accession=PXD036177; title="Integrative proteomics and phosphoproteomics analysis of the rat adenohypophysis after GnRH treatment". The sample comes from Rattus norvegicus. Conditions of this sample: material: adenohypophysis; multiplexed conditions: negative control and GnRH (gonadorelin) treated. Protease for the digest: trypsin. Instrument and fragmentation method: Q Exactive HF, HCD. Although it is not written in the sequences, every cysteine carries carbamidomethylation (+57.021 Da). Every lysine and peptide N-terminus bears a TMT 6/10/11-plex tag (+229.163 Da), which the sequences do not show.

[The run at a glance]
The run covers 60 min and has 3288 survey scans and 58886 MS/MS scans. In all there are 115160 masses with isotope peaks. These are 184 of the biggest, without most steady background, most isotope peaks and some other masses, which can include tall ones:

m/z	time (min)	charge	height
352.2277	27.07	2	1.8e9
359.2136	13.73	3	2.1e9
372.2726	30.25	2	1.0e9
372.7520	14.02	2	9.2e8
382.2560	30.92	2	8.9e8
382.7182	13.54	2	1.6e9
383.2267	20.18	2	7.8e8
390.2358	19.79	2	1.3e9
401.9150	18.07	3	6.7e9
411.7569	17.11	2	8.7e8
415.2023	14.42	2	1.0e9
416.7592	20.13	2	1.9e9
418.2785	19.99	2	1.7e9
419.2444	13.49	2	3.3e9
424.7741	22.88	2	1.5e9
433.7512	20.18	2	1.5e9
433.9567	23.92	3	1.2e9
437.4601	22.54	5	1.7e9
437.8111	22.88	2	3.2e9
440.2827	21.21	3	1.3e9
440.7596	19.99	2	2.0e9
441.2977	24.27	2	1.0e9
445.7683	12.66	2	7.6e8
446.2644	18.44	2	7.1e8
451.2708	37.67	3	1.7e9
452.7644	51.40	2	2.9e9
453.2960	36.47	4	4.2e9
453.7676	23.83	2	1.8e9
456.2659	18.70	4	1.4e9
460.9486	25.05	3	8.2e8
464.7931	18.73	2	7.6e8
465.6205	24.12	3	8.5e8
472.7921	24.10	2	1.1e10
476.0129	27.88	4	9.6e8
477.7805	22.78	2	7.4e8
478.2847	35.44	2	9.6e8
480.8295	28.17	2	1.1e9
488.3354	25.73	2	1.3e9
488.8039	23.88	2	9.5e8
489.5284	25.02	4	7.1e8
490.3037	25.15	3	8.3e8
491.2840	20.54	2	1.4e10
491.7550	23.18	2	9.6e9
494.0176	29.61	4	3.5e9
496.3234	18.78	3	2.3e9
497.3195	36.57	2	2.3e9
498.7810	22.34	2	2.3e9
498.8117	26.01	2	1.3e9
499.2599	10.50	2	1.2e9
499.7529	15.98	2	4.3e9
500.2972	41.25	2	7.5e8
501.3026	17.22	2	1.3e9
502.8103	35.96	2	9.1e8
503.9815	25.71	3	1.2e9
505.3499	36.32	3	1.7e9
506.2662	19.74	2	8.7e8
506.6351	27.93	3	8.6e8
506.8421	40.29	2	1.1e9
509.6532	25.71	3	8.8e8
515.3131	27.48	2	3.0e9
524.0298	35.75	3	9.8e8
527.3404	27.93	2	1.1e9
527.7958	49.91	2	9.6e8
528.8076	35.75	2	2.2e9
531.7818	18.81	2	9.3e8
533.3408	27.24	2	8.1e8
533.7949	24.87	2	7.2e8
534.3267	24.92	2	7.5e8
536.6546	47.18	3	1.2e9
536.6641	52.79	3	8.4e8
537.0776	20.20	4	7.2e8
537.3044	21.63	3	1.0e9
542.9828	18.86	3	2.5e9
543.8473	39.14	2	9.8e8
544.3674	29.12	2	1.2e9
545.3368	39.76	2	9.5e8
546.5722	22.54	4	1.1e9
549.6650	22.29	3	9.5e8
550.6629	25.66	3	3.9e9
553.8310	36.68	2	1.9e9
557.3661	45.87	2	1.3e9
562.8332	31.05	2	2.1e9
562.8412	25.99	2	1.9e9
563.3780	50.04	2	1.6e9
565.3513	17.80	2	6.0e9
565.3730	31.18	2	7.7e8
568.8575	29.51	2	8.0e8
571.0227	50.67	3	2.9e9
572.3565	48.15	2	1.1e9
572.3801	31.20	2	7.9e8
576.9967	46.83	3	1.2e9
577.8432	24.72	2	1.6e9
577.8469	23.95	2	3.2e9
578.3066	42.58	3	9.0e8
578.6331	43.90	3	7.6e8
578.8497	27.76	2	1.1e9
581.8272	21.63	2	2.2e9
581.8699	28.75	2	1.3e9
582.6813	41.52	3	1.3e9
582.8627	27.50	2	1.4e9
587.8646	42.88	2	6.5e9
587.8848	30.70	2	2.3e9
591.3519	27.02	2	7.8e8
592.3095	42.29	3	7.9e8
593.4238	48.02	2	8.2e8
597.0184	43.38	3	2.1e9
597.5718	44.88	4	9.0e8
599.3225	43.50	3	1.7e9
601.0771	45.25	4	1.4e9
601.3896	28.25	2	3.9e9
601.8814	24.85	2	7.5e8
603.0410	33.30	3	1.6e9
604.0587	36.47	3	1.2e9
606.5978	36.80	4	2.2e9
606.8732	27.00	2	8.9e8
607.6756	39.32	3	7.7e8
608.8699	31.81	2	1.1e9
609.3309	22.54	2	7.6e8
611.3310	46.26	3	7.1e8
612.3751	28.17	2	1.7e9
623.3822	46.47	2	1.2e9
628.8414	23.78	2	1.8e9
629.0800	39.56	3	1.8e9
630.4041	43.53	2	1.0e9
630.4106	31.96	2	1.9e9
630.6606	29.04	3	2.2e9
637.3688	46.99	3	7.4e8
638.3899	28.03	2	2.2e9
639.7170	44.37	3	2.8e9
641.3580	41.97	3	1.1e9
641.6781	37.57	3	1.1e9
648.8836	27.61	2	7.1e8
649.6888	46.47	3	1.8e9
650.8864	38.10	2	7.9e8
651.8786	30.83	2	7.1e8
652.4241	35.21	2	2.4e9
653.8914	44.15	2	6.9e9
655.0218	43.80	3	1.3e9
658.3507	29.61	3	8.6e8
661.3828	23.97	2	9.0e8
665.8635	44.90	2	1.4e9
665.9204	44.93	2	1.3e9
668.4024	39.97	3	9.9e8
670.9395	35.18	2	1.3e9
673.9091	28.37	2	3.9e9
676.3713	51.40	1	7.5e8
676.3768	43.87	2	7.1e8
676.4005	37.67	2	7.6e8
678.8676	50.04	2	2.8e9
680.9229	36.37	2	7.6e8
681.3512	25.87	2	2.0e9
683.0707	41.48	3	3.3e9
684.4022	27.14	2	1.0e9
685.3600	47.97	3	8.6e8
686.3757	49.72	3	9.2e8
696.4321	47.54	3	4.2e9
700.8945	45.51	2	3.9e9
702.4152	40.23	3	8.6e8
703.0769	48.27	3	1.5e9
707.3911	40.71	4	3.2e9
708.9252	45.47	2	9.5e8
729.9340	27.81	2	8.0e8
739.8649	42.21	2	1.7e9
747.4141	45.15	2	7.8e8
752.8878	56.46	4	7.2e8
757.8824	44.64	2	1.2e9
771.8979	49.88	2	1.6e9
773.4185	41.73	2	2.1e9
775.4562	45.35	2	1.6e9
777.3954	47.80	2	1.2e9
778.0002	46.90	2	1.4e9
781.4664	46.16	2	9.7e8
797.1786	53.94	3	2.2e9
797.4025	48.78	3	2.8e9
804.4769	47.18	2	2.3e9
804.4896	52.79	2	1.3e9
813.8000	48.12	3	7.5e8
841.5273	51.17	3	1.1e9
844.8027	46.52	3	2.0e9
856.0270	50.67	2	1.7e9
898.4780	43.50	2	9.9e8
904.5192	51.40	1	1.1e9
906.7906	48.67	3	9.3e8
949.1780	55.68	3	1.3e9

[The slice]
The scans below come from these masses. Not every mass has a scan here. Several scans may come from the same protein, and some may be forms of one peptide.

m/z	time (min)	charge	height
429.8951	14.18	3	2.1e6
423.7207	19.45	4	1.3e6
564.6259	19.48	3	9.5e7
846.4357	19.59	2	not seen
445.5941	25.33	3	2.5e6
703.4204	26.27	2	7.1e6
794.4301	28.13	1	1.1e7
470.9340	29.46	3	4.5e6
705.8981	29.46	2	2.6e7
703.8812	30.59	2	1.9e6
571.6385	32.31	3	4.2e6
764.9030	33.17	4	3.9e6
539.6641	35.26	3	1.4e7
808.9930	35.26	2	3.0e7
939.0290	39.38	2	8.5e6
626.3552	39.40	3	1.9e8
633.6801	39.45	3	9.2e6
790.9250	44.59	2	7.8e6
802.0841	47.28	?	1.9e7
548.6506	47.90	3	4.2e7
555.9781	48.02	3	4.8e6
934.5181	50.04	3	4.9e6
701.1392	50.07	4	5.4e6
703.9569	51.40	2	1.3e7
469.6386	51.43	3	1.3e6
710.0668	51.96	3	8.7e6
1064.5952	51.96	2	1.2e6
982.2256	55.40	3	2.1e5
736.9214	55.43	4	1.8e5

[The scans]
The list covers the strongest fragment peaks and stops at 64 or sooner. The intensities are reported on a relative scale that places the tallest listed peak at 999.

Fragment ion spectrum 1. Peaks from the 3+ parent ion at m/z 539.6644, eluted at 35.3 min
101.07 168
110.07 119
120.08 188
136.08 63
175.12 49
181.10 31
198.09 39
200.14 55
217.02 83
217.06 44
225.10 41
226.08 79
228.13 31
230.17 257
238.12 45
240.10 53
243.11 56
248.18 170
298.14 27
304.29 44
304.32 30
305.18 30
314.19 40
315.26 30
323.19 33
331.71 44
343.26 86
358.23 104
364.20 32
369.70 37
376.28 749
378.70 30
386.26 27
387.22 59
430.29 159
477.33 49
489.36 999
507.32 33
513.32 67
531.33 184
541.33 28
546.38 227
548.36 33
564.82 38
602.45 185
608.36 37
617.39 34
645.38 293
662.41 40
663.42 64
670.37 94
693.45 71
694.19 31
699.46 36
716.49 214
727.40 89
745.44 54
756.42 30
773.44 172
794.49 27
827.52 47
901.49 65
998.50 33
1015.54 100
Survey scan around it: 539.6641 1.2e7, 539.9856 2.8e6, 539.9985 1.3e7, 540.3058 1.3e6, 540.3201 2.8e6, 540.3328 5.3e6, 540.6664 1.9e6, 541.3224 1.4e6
First choice: LSTNQQNILK, confident
Ion assignments: imm Q (101.07); int(NI-CO) (200.14); int(NI) (228.13); cleaved tag (230.17); int(NQ) (243.11); a1 (315.26); b1 (343.26); y1 (376.28); b2 (430.29); y2 (489.36); b3-H2O (513.32); b3 (531.33); y3 (602.45); b4 (645.38); y4-NH3 (699.46); y4 (716.49); a5 (745.44); b5 (773.44); y5-NH3 (827.52); b6 (901.49); b7 (1015.54)

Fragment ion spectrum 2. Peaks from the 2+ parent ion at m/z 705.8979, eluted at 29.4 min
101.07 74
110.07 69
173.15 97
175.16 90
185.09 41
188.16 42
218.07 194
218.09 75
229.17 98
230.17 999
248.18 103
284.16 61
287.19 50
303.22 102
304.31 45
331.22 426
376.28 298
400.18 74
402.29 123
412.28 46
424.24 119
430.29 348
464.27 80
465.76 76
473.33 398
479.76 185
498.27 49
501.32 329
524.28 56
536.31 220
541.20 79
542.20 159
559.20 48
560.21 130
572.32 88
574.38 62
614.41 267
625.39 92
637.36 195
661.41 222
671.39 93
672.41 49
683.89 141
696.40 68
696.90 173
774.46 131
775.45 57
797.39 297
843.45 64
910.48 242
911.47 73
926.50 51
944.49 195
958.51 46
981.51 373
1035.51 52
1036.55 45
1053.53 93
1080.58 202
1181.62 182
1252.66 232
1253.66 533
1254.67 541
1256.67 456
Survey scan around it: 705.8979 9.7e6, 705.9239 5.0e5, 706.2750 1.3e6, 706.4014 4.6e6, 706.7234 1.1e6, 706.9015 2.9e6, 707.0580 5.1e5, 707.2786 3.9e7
First choice: TVALCTCK, confident
Ion assignments: cleaved tag (230.17); a1 (303.22); b1 (331.22); y1 (376.28); a2 (402.29); b2-H2O (412.28); b2 (430.29); a3 (473.33); b3 (501.32); y2 (536.31); b4 (614.41); y3 (637.36); precursor-H2O²⁺ (696.90); y4 (797.39); y5 (910.48); y6 (981.51); b7 (1035.51); y7 (1080.58)

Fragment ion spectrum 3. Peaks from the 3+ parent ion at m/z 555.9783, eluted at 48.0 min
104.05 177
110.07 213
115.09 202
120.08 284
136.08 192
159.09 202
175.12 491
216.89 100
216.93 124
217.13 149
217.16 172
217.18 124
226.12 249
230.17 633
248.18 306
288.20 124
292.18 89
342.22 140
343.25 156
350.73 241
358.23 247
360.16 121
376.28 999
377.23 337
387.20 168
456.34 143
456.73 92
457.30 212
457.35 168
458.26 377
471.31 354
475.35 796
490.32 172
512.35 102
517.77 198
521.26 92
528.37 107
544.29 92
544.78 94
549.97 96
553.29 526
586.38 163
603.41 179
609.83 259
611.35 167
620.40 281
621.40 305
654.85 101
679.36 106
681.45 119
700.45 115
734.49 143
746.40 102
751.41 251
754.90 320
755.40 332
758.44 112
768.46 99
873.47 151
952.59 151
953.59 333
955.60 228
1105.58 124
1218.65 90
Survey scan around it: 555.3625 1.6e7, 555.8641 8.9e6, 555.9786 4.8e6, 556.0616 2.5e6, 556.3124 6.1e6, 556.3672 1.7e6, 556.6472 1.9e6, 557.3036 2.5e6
First choice: QLPLPDSITGFAR, carrying a sodium ion in place of a proton (+21.982 Da) at an undetermined site, tentative
Ion assignments: imm F (120.08); y1 (175.12); cleaved tag (230.17); b1 (358.23); b2 (471.31); precursor-H2O³⁺ (549.97); y12²⁺ (654.85); b4 (681.45); y7 (751.41)

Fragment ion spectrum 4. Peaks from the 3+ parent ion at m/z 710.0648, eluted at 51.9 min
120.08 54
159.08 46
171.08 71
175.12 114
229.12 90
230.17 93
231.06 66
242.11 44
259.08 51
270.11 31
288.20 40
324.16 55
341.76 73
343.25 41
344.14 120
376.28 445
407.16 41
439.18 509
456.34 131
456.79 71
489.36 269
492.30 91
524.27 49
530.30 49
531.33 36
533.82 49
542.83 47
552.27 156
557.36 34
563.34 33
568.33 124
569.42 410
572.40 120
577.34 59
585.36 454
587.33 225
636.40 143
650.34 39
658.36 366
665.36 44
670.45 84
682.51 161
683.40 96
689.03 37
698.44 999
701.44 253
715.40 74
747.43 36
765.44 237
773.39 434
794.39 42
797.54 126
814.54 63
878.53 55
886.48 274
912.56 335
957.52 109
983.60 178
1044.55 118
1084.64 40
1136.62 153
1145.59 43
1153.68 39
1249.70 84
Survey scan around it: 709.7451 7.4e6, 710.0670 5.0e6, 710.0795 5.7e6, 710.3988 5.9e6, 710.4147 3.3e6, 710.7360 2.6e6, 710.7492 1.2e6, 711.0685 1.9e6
First choice: LLILDDATSALDAGNQLR, confident
Ion assignments: y1 (175.12); cleaved tag (230.17); y2 (288.20); b1 (343.25); int(LDD) (344.14); b2 (456.34); y4 (530.30); b3 (569.42); y5 (587.33); y6 (658.36); b4 (682.51); y7 (773.39); b5 (797.54); y8 (886.48); b6 (912.56); y9 (957.52); b7 (983.60); y10 (1044.55); b8 (1084.64); y11 (1145.59); b9-H2O (1153.68)
Likely interfering peptide: NLQIPPEDLIEM(+15.99)LK (3+), giving y1 (376.28); y2 (489.36); b3 (585.36); y3 (636.40); b4 (698.44); y4 (765.44); b8 (1136.62); b9 (1249.70)

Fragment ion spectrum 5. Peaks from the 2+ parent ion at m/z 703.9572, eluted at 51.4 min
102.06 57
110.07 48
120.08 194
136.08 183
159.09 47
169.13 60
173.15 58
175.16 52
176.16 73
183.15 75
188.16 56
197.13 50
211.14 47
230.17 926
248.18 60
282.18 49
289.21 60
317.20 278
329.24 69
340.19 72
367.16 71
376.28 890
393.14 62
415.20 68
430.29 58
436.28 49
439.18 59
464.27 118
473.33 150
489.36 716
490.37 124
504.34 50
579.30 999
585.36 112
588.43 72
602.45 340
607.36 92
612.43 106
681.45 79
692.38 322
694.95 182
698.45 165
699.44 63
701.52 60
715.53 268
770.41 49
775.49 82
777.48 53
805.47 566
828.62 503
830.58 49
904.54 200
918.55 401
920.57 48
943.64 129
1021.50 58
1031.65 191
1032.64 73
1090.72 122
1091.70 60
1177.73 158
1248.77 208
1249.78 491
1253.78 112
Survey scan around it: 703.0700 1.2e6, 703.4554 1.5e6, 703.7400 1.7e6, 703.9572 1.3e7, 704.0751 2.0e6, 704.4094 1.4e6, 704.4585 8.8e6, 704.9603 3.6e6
First choice: SFDLLILK, confident
Ion assignments: imm F (120.08); cleaved tag (230.17); a1 (289.21); b1 (317.20); y1 (376.28); a2 (436.28); b2 (464.27); y2 (489.36); b3 (579.30); y3 (602.45); b4 (692.38); precursor-H2O²⁺ (694.95); y4 (715.53); a5 (777.48); b5 (805.47); y5 (828.62); b6 (918.55); y6 (943.64); b7 (1031.65); y7 (1090.72)

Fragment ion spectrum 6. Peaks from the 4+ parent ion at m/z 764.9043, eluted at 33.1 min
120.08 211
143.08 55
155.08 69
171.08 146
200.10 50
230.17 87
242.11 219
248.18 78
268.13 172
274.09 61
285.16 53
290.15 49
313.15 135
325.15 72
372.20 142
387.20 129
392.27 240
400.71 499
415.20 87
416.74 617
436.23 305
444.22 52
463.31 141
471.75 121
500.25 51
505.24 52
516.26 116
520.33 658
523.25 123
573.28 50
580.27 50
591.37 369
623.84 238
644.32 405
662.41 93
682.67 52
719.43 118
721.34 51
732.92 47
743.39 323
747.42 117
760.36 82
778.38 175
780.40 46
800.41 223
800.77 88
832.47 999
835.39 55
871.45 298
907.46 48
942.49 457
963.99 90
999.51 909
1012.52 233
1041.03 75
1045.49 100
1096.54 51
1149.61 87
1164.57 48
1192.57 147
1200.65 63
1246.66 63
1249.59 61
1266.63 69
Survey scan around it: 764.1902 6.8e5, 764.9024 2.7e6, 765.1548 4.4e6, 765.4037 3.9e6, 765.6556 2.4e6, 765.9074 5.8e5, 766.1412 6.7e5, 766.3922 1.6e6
First choice: unidentified

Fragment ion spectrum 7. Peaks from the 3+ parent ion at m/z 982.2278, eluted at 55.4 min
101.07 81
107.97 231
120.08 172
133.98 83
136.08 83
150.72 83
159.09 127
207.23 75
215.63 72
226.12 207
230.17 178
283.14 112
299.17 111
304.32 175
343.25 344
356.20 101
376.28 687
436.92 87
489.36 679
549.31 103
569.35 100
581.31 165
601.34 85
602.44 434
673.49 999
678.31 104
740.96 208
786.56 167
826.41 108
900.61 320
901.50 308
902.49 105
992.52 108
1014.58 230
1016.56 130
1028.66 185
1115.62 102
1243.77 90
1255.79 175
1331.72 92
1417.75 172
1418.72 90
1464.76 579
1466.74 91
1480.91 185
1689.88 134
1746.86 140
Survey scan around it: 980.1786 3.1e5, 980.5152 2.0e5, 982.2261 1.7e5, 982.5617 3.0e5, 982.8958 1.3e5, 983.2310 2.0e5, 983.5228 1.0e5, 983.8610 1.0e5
First choice: IPEFGQLTSFDPQGGLQNIAIIK, confident
Ion assignments: imm Q (101.07); imm F (120.08); int(PQ) (226.12); cleaved tag (230.17); int(PQG) (283.14); int(GQL) (299.17); b1 (343.25); int(LQN) (356.20); y1 (376.28); y2 (489.36); b3 (569.35); y3 (602.44); y4 (673.49); y12²⁺ (740.96); y5 (786.56); y6 (900.61); b6 (901.50); b7 (1014.58); y7 (1028.66); b8 (1115.62); y10 (1255.79); b10-H2O (1331.72); b11 (1464.76); y12 (1480.91); b13 (1689.88); b14 (1746.86)

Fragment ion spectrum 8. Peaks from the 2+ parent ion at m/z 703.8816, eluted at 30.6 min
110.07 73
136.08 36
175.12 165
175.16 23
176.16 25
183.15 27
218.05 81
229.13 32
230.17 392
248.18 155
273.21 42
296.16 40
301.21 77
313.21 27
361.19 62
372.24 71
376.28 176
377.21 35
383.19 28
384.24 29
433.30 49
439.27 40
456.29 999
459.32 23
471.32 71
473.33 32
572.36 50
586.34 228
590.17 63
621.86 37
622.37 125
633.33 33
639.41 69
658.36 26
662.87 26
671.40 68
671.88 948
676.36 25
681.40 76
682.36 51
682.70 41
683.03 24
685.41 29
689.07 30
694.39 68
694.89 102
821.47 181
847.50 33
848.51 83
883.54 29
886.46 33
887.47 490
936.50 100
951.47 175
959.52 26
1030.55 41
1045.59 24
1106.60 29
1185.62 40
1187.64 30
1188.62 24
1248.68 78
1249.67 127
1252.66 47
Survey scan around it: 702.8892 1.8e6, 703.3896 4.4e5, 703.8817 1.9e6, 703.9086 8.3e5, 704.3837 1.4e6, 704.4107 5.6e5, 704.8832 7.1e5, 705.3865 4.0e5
First choice: M(+15.99)ASLTSDPLAR, confident
Ion assignments: y1 (175.12); y2-NH3 (229.13); cleaved tag (230.17); b1 (377.21); b2-CH4SO (384.24); y4-NH3 (439.27); y4 (456.29); y6 (658.36); precursor-CH4SO²⁺ (671.88); b5-CH4SO (685.41); b7-CH4SO (887.47); b7 (951.47); y9 (959.52); y10 (1030.55)

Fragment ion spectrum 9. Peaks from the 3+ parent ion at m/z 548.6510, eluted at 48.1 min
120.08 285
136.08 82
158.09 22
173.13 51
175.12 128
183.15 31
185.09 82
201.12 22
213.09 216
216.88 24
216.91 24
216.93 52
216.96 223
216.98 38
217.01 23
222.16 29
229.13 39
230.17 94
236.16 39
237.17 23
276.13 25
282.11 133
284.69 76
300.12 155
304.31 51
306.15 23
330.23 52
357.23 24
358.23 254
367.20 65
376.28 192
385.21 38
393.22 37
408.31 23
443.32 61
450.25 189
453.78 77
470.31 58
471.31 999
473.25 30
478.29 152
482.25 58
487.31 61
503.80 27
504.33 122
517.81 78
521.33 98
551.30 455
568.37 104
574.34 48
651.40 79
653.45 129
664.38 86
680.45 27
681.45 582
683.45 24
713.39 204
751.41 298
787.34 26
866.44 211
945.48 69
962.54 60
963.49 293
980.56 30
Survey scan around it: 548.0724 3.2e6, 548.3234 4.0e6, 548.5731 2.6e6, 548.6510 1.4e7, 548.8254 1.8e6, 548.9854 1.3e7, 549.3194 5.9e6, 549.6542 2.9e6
First choice: QLPLPDSITGFAR, confident
Ion assignments: imm F (120.08); y1-NH3 (158.09); int(SI-CO) (173.13); y1 (175.12); int(PD-CO) (185.09); int(SI) (201.12); int(PD) (213.09); y2-NH3 (229.13); cleaved tag (230.17); int(PDS-H2O) (282.11); int(PDS) (300.12); int(TGF) (306.15); a1 (330.23); b1 (358.23); y3 (393.22); a2 (443.32); y4 (450.25); b2 (471.31); y9-H2O²⁺ (473.25); y9²⁺ (482.25); y5 (551.30); b3 (568.37); a4 (653.45); y6 (664.38); b4 (681.45); y7 (751.41); y8 (866.44); y9-H2O (945.48); y9 (963.49); b7 (980.56)

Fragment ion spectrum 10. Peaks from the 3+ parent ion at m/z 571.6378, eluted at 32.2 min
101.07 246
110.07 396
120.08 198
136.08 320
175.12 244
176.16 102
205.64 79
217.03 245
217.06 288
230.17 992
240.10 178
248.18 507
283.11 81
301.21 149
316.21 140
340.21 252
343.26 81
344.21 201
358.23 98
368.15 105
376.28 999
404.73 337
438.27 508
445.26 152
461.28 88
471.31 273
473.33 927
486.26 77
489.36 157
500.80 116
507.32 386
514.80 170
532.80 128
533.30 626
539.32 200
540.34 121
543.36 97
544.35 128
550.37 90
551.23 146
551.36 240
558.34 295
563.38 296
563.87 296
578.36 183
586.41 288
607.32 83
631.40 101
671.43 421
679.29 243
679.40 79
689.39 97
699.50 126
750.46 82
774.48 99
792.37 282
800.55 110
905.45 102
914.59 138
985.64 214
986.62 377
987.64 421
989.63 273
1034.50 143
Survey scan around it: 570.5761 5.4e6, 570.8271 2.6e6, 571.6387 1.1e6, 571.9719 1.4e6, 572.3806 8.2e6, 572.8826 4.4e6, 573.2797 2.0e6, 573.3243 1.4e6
First choice: AHIQELLQCSER, confident
Ion assignments: imm Q (101.07); imm H (110.07); y1 (175.12); cleaved tag (230.17); b1 (301.21); b4²⁺ (340.21); b5²⁺ (404.73); b2 (438.27); b6²⁺ (461.28); y4 (551.23); b3 (551.36); y5 (679.29); y6 (792.37); y7 (905.45); y8 (1034.50)

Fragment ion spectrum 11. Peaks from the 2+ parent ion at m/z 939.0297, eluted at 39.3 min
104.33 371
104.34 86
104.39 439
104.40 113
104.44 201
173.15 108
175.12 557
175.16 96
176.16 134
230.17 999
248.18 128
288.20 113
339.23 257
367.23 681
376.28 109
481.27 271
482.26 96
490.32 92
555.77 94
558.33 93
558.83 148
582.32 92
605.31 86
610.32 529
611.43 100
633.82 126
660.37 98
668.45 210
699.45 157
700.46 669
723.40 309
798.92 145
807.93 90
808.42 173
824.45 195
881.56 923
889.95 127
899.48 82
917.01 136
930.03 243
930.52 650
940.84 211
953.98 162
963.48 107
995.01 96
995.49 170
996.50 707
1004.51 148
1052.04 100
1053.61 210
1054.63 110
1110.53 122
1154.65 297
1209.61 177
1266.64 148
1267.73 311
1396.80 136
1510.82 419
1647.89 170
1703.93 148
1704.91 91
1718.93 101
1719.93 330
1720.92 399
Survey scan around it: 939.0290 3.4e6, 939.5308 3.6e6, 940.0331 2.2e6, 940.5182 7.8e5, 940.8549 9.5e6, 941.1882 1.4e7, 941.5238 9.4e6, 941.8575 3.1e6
First choice: HNELTGDNVGPLILR, confident
Ion assignments: y1 (175.12); cleaved tag (230.17); y2 (288.20); a1 (339.23); b1 (367.23); b2 (481.27); b8²⁺ (555.77); a3 (582.32); b9²⁺ (605.31); b3 (610.32); y5 (611.43); b10²⁺ (633.82); y6 (668.45); b4 (723.40); b5 (824.45); y8 (881.56); precursor-H2O²⁺ (930.03); precursor-NH3²⁺ (930.52); b7 (996.50); y10 (1053.61); b8 (1110.53); y11 (1154.65); b9 (1209.61); b10 (1266.64); y12 (1267.73); y13 (1396.80); y14 (1510.82)

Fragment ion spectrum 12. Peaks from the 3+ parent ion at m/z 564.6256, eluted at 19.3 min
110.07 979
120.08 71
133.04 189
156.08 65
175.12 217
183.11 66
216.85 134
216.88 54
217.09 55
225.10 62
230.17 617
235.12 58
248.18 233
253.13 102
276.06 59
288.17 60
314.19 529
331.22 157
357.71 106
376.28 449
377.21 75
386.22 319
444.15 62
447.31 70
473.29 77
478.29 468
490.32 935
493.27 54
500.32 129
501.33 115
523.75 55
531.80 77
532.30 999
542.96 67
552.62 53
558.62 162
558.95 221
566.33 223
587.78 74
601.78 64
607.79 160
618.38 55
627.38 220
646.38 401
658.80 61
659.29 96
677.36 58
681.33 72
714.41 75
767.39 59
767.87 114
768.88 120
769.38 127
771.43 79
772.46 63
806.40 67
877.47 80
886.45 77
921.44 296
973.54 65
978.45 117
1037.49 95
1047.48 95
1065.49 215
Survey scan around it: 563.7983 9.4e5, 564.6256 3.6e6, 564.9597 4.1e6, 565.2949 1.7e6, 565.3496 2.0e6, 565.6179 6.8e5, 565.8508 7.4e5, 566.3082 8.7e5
First choice: TFPACDGSHNK, confident
Ion assignments: imm H (110.07); imm F (120.08); imm C(cam) (133.04); int(SH) (225.10); cleaved tag (230.17); int(CD) (276.06); y3²⁺ (314.19); b1 (331.22); y4²⁺ (357.71); y1 (376.28); y5-H2O²⁺ (377.21); y5²⁺ (386.22); int(PACD) (444.15); y2-NH3 (473.29); b2 (478.29); y2 (490.32); y7²⁺ (523.75); precursor-H2O³⁺ (558.62); precursor-NH3³⁺ (558.95); b9²⁺ (601.78); y9²⁺ (607.79); a4 (618.38); y3 (627.38); b4 (646.38); b10²⁺ (658.80); y10²⁺ (681.33); y4 (714.41); y5 (771.43); b5 (806.40); y6 (886.45); b6 (921.44); b7 (978.45); a8 (1037.49); b8-H2O (1047.48); b8 (1065.49)

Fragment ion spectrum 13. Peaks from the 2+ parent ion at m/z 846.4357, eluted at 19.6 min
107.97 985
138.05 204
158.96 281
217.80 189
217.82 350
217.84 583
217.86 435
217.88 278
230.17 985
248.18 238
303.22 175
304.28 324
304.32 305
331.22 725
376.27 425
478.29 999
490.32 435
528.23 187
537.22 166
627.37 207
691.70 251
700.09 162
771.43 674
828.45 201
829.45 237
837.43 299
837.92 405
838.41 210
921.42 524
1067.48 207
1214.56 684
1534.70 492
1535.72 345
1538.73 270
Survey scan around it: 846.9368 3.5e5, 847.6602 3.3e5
Same neutral mass as scan 12, at another charge and at about the same time. The peaks in common include scan 12's b1, b2, b6, y1, y2, y3 and y5.
First choice: TFPACDGSHNK, confident
Ion assignments: cleaved tag (230.17); a1 (303.22); b1 (331.22); y1 (376.27); b2 (478.29); y2 (490.32); y3 (627.37); y5 (771.43); precursor-H2O²⁺ (837.43); precursor-NH3²⁺ (837.92); b6 (921.42); y9 (1214.56)

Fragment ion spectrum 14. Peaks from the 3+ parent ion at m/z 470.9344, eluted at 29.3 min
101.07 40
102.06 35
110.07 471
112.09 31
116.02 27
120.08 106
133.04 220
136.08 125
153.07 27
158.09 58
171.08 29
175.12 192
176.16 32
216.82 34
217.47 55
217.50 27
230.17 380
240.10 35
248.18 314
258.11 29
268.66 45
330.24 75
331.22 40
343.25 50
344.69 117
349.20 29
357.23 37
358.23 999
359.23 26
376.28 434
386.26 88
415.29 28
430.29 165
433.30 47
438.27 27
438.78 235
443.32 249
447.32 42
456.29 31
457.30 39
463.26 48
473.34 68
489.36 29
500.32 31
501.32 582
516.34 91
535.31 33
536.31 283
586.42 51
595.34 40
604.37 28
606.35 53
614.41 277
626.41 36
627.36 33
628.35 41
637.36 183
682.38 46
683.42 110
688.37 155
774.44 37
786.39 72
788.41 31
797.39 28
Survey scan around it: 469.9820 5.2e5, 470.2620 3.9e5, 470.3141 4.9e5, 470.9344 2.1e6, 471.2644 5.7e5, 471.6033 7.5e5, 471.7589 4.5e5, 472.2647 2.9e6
The same neutral mass as scan 2, in a different charge state and at about the same time. The peaks in common include scan 2's b1, b2, b3, b4, y1, y2, y3 and y4.
First choice: TVALCTCK, confident
Ion assignments: imm C(cam) (133.04); cleaved tag (230.17); y2²⁺ (268.66); b1 (331.22); y1 (376.28); b2 (430.29); b3 (501.32); y2 (536.31); b4 (614.41); y3 (637.36); b5 (774.44); y4 (797.39)

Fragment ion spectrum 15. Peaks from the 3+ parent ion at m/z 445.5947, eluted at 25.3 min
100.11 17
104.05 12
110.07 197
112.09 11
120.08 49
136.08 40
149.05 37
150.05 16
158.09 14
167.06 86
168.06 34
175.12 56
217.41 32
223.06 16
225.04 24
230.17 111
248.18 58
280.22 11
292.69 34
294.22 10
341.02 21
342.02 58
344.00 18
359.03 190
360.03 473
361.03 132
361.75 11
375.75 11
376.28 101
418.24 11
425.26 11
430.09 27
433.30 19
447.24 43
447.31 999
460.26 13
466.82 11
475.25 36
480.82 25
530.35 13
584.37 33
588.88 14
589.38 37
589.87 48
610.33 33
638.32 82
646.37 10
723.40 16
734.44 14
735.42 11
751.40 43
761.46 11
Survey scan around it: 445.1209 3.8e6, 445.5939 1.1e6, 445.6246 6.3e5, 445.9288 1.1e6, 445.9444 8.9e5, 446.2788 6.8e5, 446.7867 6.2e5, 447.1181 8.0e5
First choice: GMGYLHAK, fairly confident
Ion assignments: imm M (104.05); imm H (110.07); imm Y (136.08); cleaved tag (230.17); y3²⁺ (292.69); y1 (376.28); y2 (447.31); b3 (475.25); y3 (584.37); a4 (610.33); b4 (638.32); a5 (723.40); b5 (751.40)

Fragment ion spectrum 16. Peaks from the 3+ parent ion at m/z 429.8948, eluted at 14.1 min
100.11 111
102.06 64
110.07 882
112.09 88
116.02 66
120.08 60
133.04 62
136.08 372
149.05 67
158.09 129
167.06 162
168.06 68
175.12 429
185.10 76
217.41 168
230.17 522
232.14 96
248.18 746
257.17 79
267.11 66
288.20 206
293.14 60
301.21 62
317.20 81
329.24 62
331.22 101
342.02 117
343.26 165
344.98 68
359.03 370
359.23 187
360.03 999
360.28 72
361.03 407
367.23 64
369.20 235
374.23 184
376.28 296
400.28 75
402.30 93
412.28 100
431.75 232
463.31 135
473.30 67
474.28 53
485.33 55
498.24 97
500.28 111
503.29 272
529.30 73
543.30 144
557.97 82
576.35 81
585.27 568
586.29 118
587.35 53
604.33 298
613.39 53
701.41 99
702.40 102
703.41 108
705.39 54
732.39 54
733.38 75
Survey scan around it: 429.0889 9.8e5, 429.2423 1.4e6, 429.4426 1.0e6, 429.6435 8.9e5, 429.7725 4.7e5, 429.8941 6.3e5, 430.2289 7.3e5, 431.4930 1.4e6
First choice: ICTVSEHGR, confident
Ion assignments: imm E (102.06); imm H (110.07); imm R-NH3 (112.09); imm C(cam) (133.04); y1-NH3 (158.09); y1 (175.12); y3²⁺ (185.10); cleaved tag (230.17); y2 (232.14); y5²⁺ (293.14); b1 (343.26); y3 (369.20); y4 (498.24); b2 (503.29); a3 (576.35); y5 (585.27); b3 (604.33)

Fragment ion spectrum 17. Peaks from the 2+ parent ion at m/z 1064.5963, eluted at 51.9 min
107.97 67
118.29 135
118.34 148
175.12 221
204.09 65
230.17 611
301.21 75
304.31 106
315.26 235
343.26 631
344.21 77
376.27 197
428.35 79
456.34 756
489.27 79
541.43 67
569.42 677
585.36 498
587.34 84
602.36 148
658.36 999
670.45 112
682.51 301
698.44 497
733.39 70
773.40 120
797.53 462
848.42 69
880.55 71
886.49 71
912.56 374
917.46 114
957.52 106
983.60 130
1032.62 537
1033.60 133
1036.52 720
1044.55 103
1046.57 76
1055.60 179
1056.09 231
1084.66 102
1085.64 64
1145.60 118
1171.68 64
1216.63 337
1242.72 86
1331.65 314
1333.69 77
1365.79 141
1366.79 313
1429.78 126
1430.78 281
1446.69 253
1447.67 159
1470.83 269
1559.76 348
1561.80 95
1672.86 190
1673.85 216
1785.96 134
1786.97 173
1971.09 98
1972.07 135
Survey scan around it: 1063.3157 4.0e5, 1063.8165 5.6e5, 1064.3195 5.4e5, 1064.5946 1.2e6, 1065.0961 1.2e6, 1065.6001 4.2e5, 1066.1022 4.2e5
Same neutral mass as scan 4, at another charge and at about the same time. Shared peaks include scan 4's b8, y1, y6, y7, y8, y9, y10 and y11.
First choice: LLILDDATSALDAGNQLR, confident
Ion assignments: y1 (175.12); cleaved tag (230.17); a1 (315.26); b1 (343.26); a2 (428.35); b2 (456.34); a3 (541.43); b3 (569.42); y6 (658.36); b4 (682.51); y7 (773.40); b5 (797.53); y8 (886.49); b6 (912.56); y9 (957.52); b7 (983.60); y10 (1044.55); precursor-H2O²⁺ (1055.60); precursor-NH3²⁺ (1056.09); b8 (1084.66); y11 (1145.60); b9 (1171.68); y12 (1216.63); b10 (1242.72); y13 (1331.65); y14 (1446.69); b12 (1470.83); y15 (1559.76); y16 (1672.86); y17 (1785.96); y17 13C (1786.97)

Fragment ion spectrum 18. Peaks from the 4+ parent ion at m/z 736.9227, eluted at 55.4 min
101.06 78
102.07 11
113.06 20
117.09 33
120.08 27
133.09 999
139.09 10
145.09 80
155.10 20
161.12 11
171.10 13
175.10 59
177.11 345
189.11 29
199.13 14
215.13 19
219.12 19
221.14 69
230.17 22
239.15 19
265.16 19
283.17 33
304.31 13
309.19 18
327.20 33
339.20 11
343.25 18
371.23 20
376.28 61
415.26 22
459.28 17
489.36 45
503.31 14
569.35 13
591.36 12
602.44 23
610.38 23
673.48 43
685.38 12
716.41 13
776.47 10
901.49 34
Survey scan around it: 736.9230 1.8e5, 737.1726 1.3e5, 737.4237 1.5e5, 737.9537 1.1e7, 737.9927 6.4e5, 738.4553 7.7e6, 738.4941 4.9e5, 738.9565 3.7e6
The same neutral mass as scan 7, at another charge and at about the same time. The peaks in common include that scan's b1, b3, b6, y1, y2, y3 and y4.
First choice: IPEFGQLTSFDPQGGLQNIAIIK, fairly confident
Ion assignments: imm F (120.08); cleaved tag (230.17); b1 (343.25); y1 (376.28); y2 (489.36); b3 (569.35); y3 (602.44); y4 (673.48); b4 (716.41); b6 (901.49)

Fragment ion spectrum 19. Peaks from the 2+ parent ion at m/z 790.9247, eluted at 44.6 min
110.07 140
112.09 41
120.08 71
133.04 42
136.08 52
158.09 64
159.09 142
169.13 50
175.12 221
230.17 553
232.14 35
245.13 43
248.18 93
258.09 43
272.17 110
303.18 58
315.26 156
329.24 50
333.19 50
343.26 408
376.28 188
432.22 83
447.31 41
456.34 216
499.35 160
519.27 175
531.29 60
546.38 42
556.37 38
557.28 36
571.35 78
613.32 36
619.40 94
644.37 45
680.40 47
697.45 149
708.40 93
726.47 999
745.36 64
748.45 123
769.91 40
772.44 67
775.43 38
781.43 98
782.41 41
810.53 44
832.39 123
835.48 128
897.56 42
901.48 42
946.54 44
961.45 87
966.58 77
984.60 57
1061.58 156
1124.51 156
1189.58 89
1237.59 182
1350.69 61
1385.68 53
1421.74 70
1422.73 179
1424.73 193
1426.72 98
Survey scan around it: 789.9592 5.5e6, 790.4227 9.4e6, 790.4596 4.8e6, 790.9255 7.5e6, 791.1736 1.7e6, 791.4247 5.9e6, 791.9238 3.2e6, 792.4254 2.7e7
First choice: LLYESPEWASR at M+1, confident
Ion assignments: imm R-NH3 (112.09); imm Y (136.08); y1-NH3 (158.09); imm W (159.09); y1 (175.12); cleaved tag (230.17); y2-NH3 (245.13); a1 (315.26); y3 (333.19); b1 (343.26); b2 (456.34); y4 (519.27); b3 (619.40); y6 (745.36); b4 (748.45); y7 (832.39); b5 (835.48); y8 (961.45); b7 (1061.58); y9 (1124.51); y10 (1237.59)

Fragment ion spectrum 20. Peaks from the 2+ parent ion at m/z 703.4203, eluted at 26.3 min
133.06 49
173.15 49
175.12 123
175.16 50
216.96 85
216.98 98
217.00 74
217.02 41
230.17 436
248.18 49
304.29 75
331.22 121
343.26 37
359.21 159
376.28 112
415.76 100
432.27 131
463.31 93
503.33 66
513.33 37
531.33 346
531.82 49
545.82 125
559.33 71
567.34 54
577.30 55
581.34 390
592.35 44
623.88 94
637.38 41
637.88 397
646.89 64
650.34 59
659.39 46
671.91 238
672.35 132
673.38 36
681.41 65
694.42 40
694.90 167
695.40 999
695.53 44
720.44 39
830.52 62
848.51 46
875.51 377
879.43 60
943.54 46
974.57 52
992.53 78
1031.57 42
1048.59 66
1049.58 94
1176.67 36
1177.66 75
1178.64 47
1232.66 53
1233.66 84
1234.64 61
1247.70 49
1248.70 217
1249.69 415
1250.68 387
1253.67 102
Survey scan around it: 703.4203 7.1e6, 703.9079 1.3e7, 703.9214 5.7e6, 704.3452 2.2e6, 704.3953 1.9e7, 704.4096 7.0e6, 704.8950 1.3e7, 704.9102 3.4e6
First choice: TTVPSVESK, confident
Ion assignments: cleaved tag (230.17); b1 (331.22); y1 (376.28); b2 (432.27); y2 (463.31); a3 (503.33); b3-H2O (513.33); b3 (531.33); y3 (592.35); precursor-H2O²⁺ (694.42); precursor-NH3²⁺ (694.90); y6 (875.51); b7 (943.54); y7 (974.57)

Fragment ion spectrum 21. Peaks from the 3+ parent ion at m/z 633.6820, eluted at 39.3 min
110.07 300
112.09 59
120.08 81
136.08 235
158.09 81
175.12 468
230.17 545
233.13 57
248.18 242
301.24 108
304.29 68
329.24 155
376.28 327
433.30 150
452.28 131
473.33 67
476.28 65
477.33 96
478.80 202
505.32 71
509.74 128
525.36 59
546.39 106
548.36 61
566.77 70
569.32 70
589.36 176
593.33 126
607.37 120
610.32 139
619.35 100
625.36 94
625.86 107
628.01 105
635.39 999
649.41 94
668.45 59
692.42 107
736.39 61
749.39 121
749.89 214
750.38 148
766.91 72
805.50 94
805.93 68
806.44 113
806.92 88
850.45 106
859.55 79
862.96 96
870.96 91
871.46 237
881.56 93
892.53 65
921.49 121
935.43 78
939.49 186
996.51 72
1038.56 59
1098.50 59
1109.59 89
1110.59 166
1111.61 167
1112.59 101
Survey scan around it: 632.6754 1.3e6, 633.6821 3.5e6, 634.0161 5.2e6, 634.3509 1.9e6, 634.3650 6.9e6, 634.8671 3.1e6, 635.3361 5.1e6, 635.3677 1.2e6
Against scan 11, this peptide measures about 21.98 Da heavier. Shared peaks include scan 11's b3, y1, y6 and y8. Shifted by that mass, divided by the ion's charge: that scan's b8²⁺ to 566.77.
First choice: HNELTGDNVGPLILR plus a sodium ion in place of a proton (+21.982 Da), site not determined, fairly confident
Ion assignments: imm H (110.07); imm R-NH3 (112.09); y1-NH3 (158.09); y1 (175.12); cleaved tag (230.17); b7²⁺ (509.74); b8²⁺ (566.77); b3 (610.32); precursor-NH3³⁺ (628.01); y6 (668.45); y14²⁺ (766.91); b5-H2O (806.44); b14²⁺ (862.96); y8 (881.56)

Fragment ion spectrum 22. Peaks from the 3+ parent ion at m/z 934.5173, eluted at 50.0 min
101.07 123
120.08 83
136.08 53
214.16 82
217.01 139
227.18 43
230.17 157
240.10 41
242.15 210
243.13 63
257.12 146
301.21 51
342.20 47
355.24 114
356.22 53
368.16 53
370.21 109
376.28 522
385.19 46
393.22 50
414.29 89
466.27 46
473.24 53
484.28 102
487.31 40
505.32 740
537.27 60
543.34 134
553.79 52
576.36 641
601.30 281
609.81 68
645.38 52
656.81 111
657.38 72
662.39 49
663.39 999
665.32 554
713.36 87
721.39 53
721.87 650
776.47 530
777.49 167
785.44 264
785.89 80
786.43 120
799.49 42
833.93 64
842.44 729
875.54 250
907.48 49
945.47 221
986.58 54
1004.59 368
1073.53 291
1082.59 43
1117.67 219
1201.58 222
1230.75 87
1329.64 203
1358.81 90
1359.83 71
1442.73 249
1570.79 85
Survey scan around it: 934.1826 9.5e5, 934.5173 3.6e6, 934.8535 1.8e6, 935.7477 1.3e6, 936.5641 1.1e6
First choice: ALENQCQQQIQLIEVLSAEK at M+1, confident
Ion assignments: imm Q (101.07); int(QI-CO) (214.16); int(LI) (227.18); cleaved tag (230.17); int(QI) (242.15); int(LE) (243.13); int(QQ) (257.12); b1 (301.21); int(IEV) (342.20); int(IQL) (355.24); int(LIE) (356.22); int(QQI) (370.21); y1 (376.28); int(QQQ) (385.19); b2 (414.29); int(QLIE) (484.28); y2-H2O (487.31); y2 (505.32); b3 (543.34); y3 (576.36); y4-H2O (645.38); b4 (657.38); y4 (663.39); y5 (776.47); b5 (785.44); y6 (875.54); b6 (945.47); y7-H2O (986.58); y7 (1004.59); b7 (1073.53); y8 (1117.67); b8 (1201.58); y9 (1230.75); b9 (1329.64); y10 (1358.81); b10 (1442.73); b11 (1570.79)

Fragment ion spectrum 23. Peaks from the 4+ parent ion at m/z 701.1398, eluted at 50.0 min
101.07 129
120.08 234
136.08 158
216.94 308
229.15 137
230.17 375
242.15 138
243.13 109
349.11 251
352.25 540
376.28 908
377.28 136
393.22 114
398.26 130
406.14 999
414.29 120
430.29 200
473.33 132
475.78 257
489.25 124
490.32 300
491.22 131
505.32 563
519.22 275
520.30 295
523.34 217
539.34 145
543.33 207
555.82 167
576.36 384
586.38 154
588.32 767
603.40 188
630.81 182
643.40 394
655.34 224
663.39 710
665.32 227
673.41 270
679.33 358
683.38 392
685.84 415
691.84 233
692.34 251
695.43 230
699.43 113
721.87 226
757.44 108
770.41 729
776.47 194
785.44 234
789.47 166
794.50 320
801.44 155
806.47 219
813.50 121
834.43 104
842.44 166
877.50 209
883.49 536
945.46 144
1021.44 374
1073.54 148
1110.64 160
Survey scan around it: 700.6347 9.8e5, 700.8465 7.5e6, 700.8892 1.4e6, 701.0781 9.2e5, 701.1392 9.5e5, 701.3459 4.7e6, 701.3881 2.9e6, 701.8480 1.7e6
First choice: ALENQCQQQIQLIEVLSAEK at M+1, confident
Ion assignments: imm Q (101.07); cleaved tag (230.17); y1 (376.28); b2 (414.29); y2 (505.32); b3 (543.33); y3 (576.36); y4 (663.39); a5 (757.44); y5 (776.47); b5 (785.44); b6 (945.46)

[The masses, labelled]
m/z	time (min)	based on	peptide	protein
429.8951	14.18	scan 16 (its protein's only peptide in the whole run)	ICTVSEHGR	Obsl1 (rests on one peptide)
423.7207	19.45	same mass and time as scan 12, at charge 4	TFPACDGSHNK	Cisd2
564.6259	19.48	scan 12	TFPACDGSHNK	Cisd2
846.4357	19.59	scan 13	TFPACDGSHNK	Cisd2
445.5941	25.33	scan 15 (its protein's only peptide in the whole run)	GMGYLHAK	Ksr2 (rests on one peptide)
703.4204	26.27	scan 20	TTVPSVESK	Thoc2
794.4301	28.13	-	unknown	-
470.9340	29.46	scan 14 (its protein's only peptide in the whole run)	TVALCTCK	RCG33529, isoform CRA_c (A6HIL3) (rests on one peptide)
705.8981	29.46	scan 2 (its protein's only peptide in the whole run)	TVALCTCK	RCG33529, isoform CRA_c (A6HIL3) (rests on one peptide)
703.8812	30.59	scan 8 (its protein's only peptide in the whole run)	M(+15.99)ASLTSDPLAR	Rere (rests on one peptide)
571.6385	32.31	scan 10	AHIQELLQCSER	Fyco1
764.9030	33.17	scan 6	unknown	-
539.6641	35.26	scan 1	LSTNQQNILK	Tmem33
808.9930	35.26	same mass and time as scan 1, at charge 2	LSTNQQNILK	Tmem33
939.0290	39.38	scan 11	HNELTGDNVGPLILR	Cisd2
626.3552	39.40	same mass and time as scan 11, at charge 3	HNELTGDNVGPLILR	Cisd2
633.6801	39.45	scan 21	HNELTGDNVGPLILR with a sodium ion in place of a proton (+21.982 Da) (unlocalised)	Cisd2
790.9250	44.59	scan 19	LLYESPEWASR at M+1	Tap1
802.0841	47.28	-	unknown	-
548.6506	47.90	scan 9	QLPLPDSITGFAR	Cisd2
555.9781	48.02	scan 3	QLPLPDSITGFAR + a sodium ion in place of a proton (+21.982 Da) (site open) (only a guess)	Cisd2, if the peptide is right
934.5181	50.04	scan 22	ALENQCQQQIQLIEVLSAEK at M+1	Fyco1
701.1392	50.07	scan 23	ALENQCQQQIQLIEVLSAEK at M+1	Fyco1
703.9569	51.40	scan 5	SFDLLILK	Thoc2
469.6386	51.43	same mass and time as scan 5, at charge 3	SFDLLILK	Thoc2
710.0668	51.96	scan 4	LLILDDATSALDAGNQLR	Tap1
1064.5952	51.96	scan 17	LLILDDATSALDAGNQLR	Tap1
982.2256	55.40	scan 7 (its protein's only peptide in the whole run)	IPEFGQLTSFDPQGGLQNIAIIK	Integral membrane protein alpha prechain (Q95572) (rests on one peptide)
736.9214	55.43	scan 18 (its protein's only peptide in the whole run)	IPEFGQLTSFDPQGGLQNIAIIK	Integral membrane protein alpha prechain (Q95572) (rests on one peptide)

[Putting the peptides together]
- Scans 4, 17 and 19: 2 peptides of Antigen peptide transporter 1 (Tap1, P36370). These scans cover residues 640-657 and 661-671 of its 725 residues.
- Scans 5 and 20: 2 peptides of THO complex subunit 2 (Thoc2, A0A0G2K8V3). These scans cover residues 673-680 and 1344-1352 of its 1621 residues.
- Scans 9, 11, 12, 13 and 21: 3 peptides of CDGSH iron-sulfur domain-containing protein 2 (Cisd2, A0ABK0LB68). These scans cover residues 20-32 and 106-131 of its 135 residues. Scan 3 may belong here too.
- Scans 10, 22 and 23: 2 peptides of FYVE and coiled-coil domain-containing protein 1 (Fyco1, D3Z9D2). These scans cover residues 710-729 and 813-824 of its 1451 residues.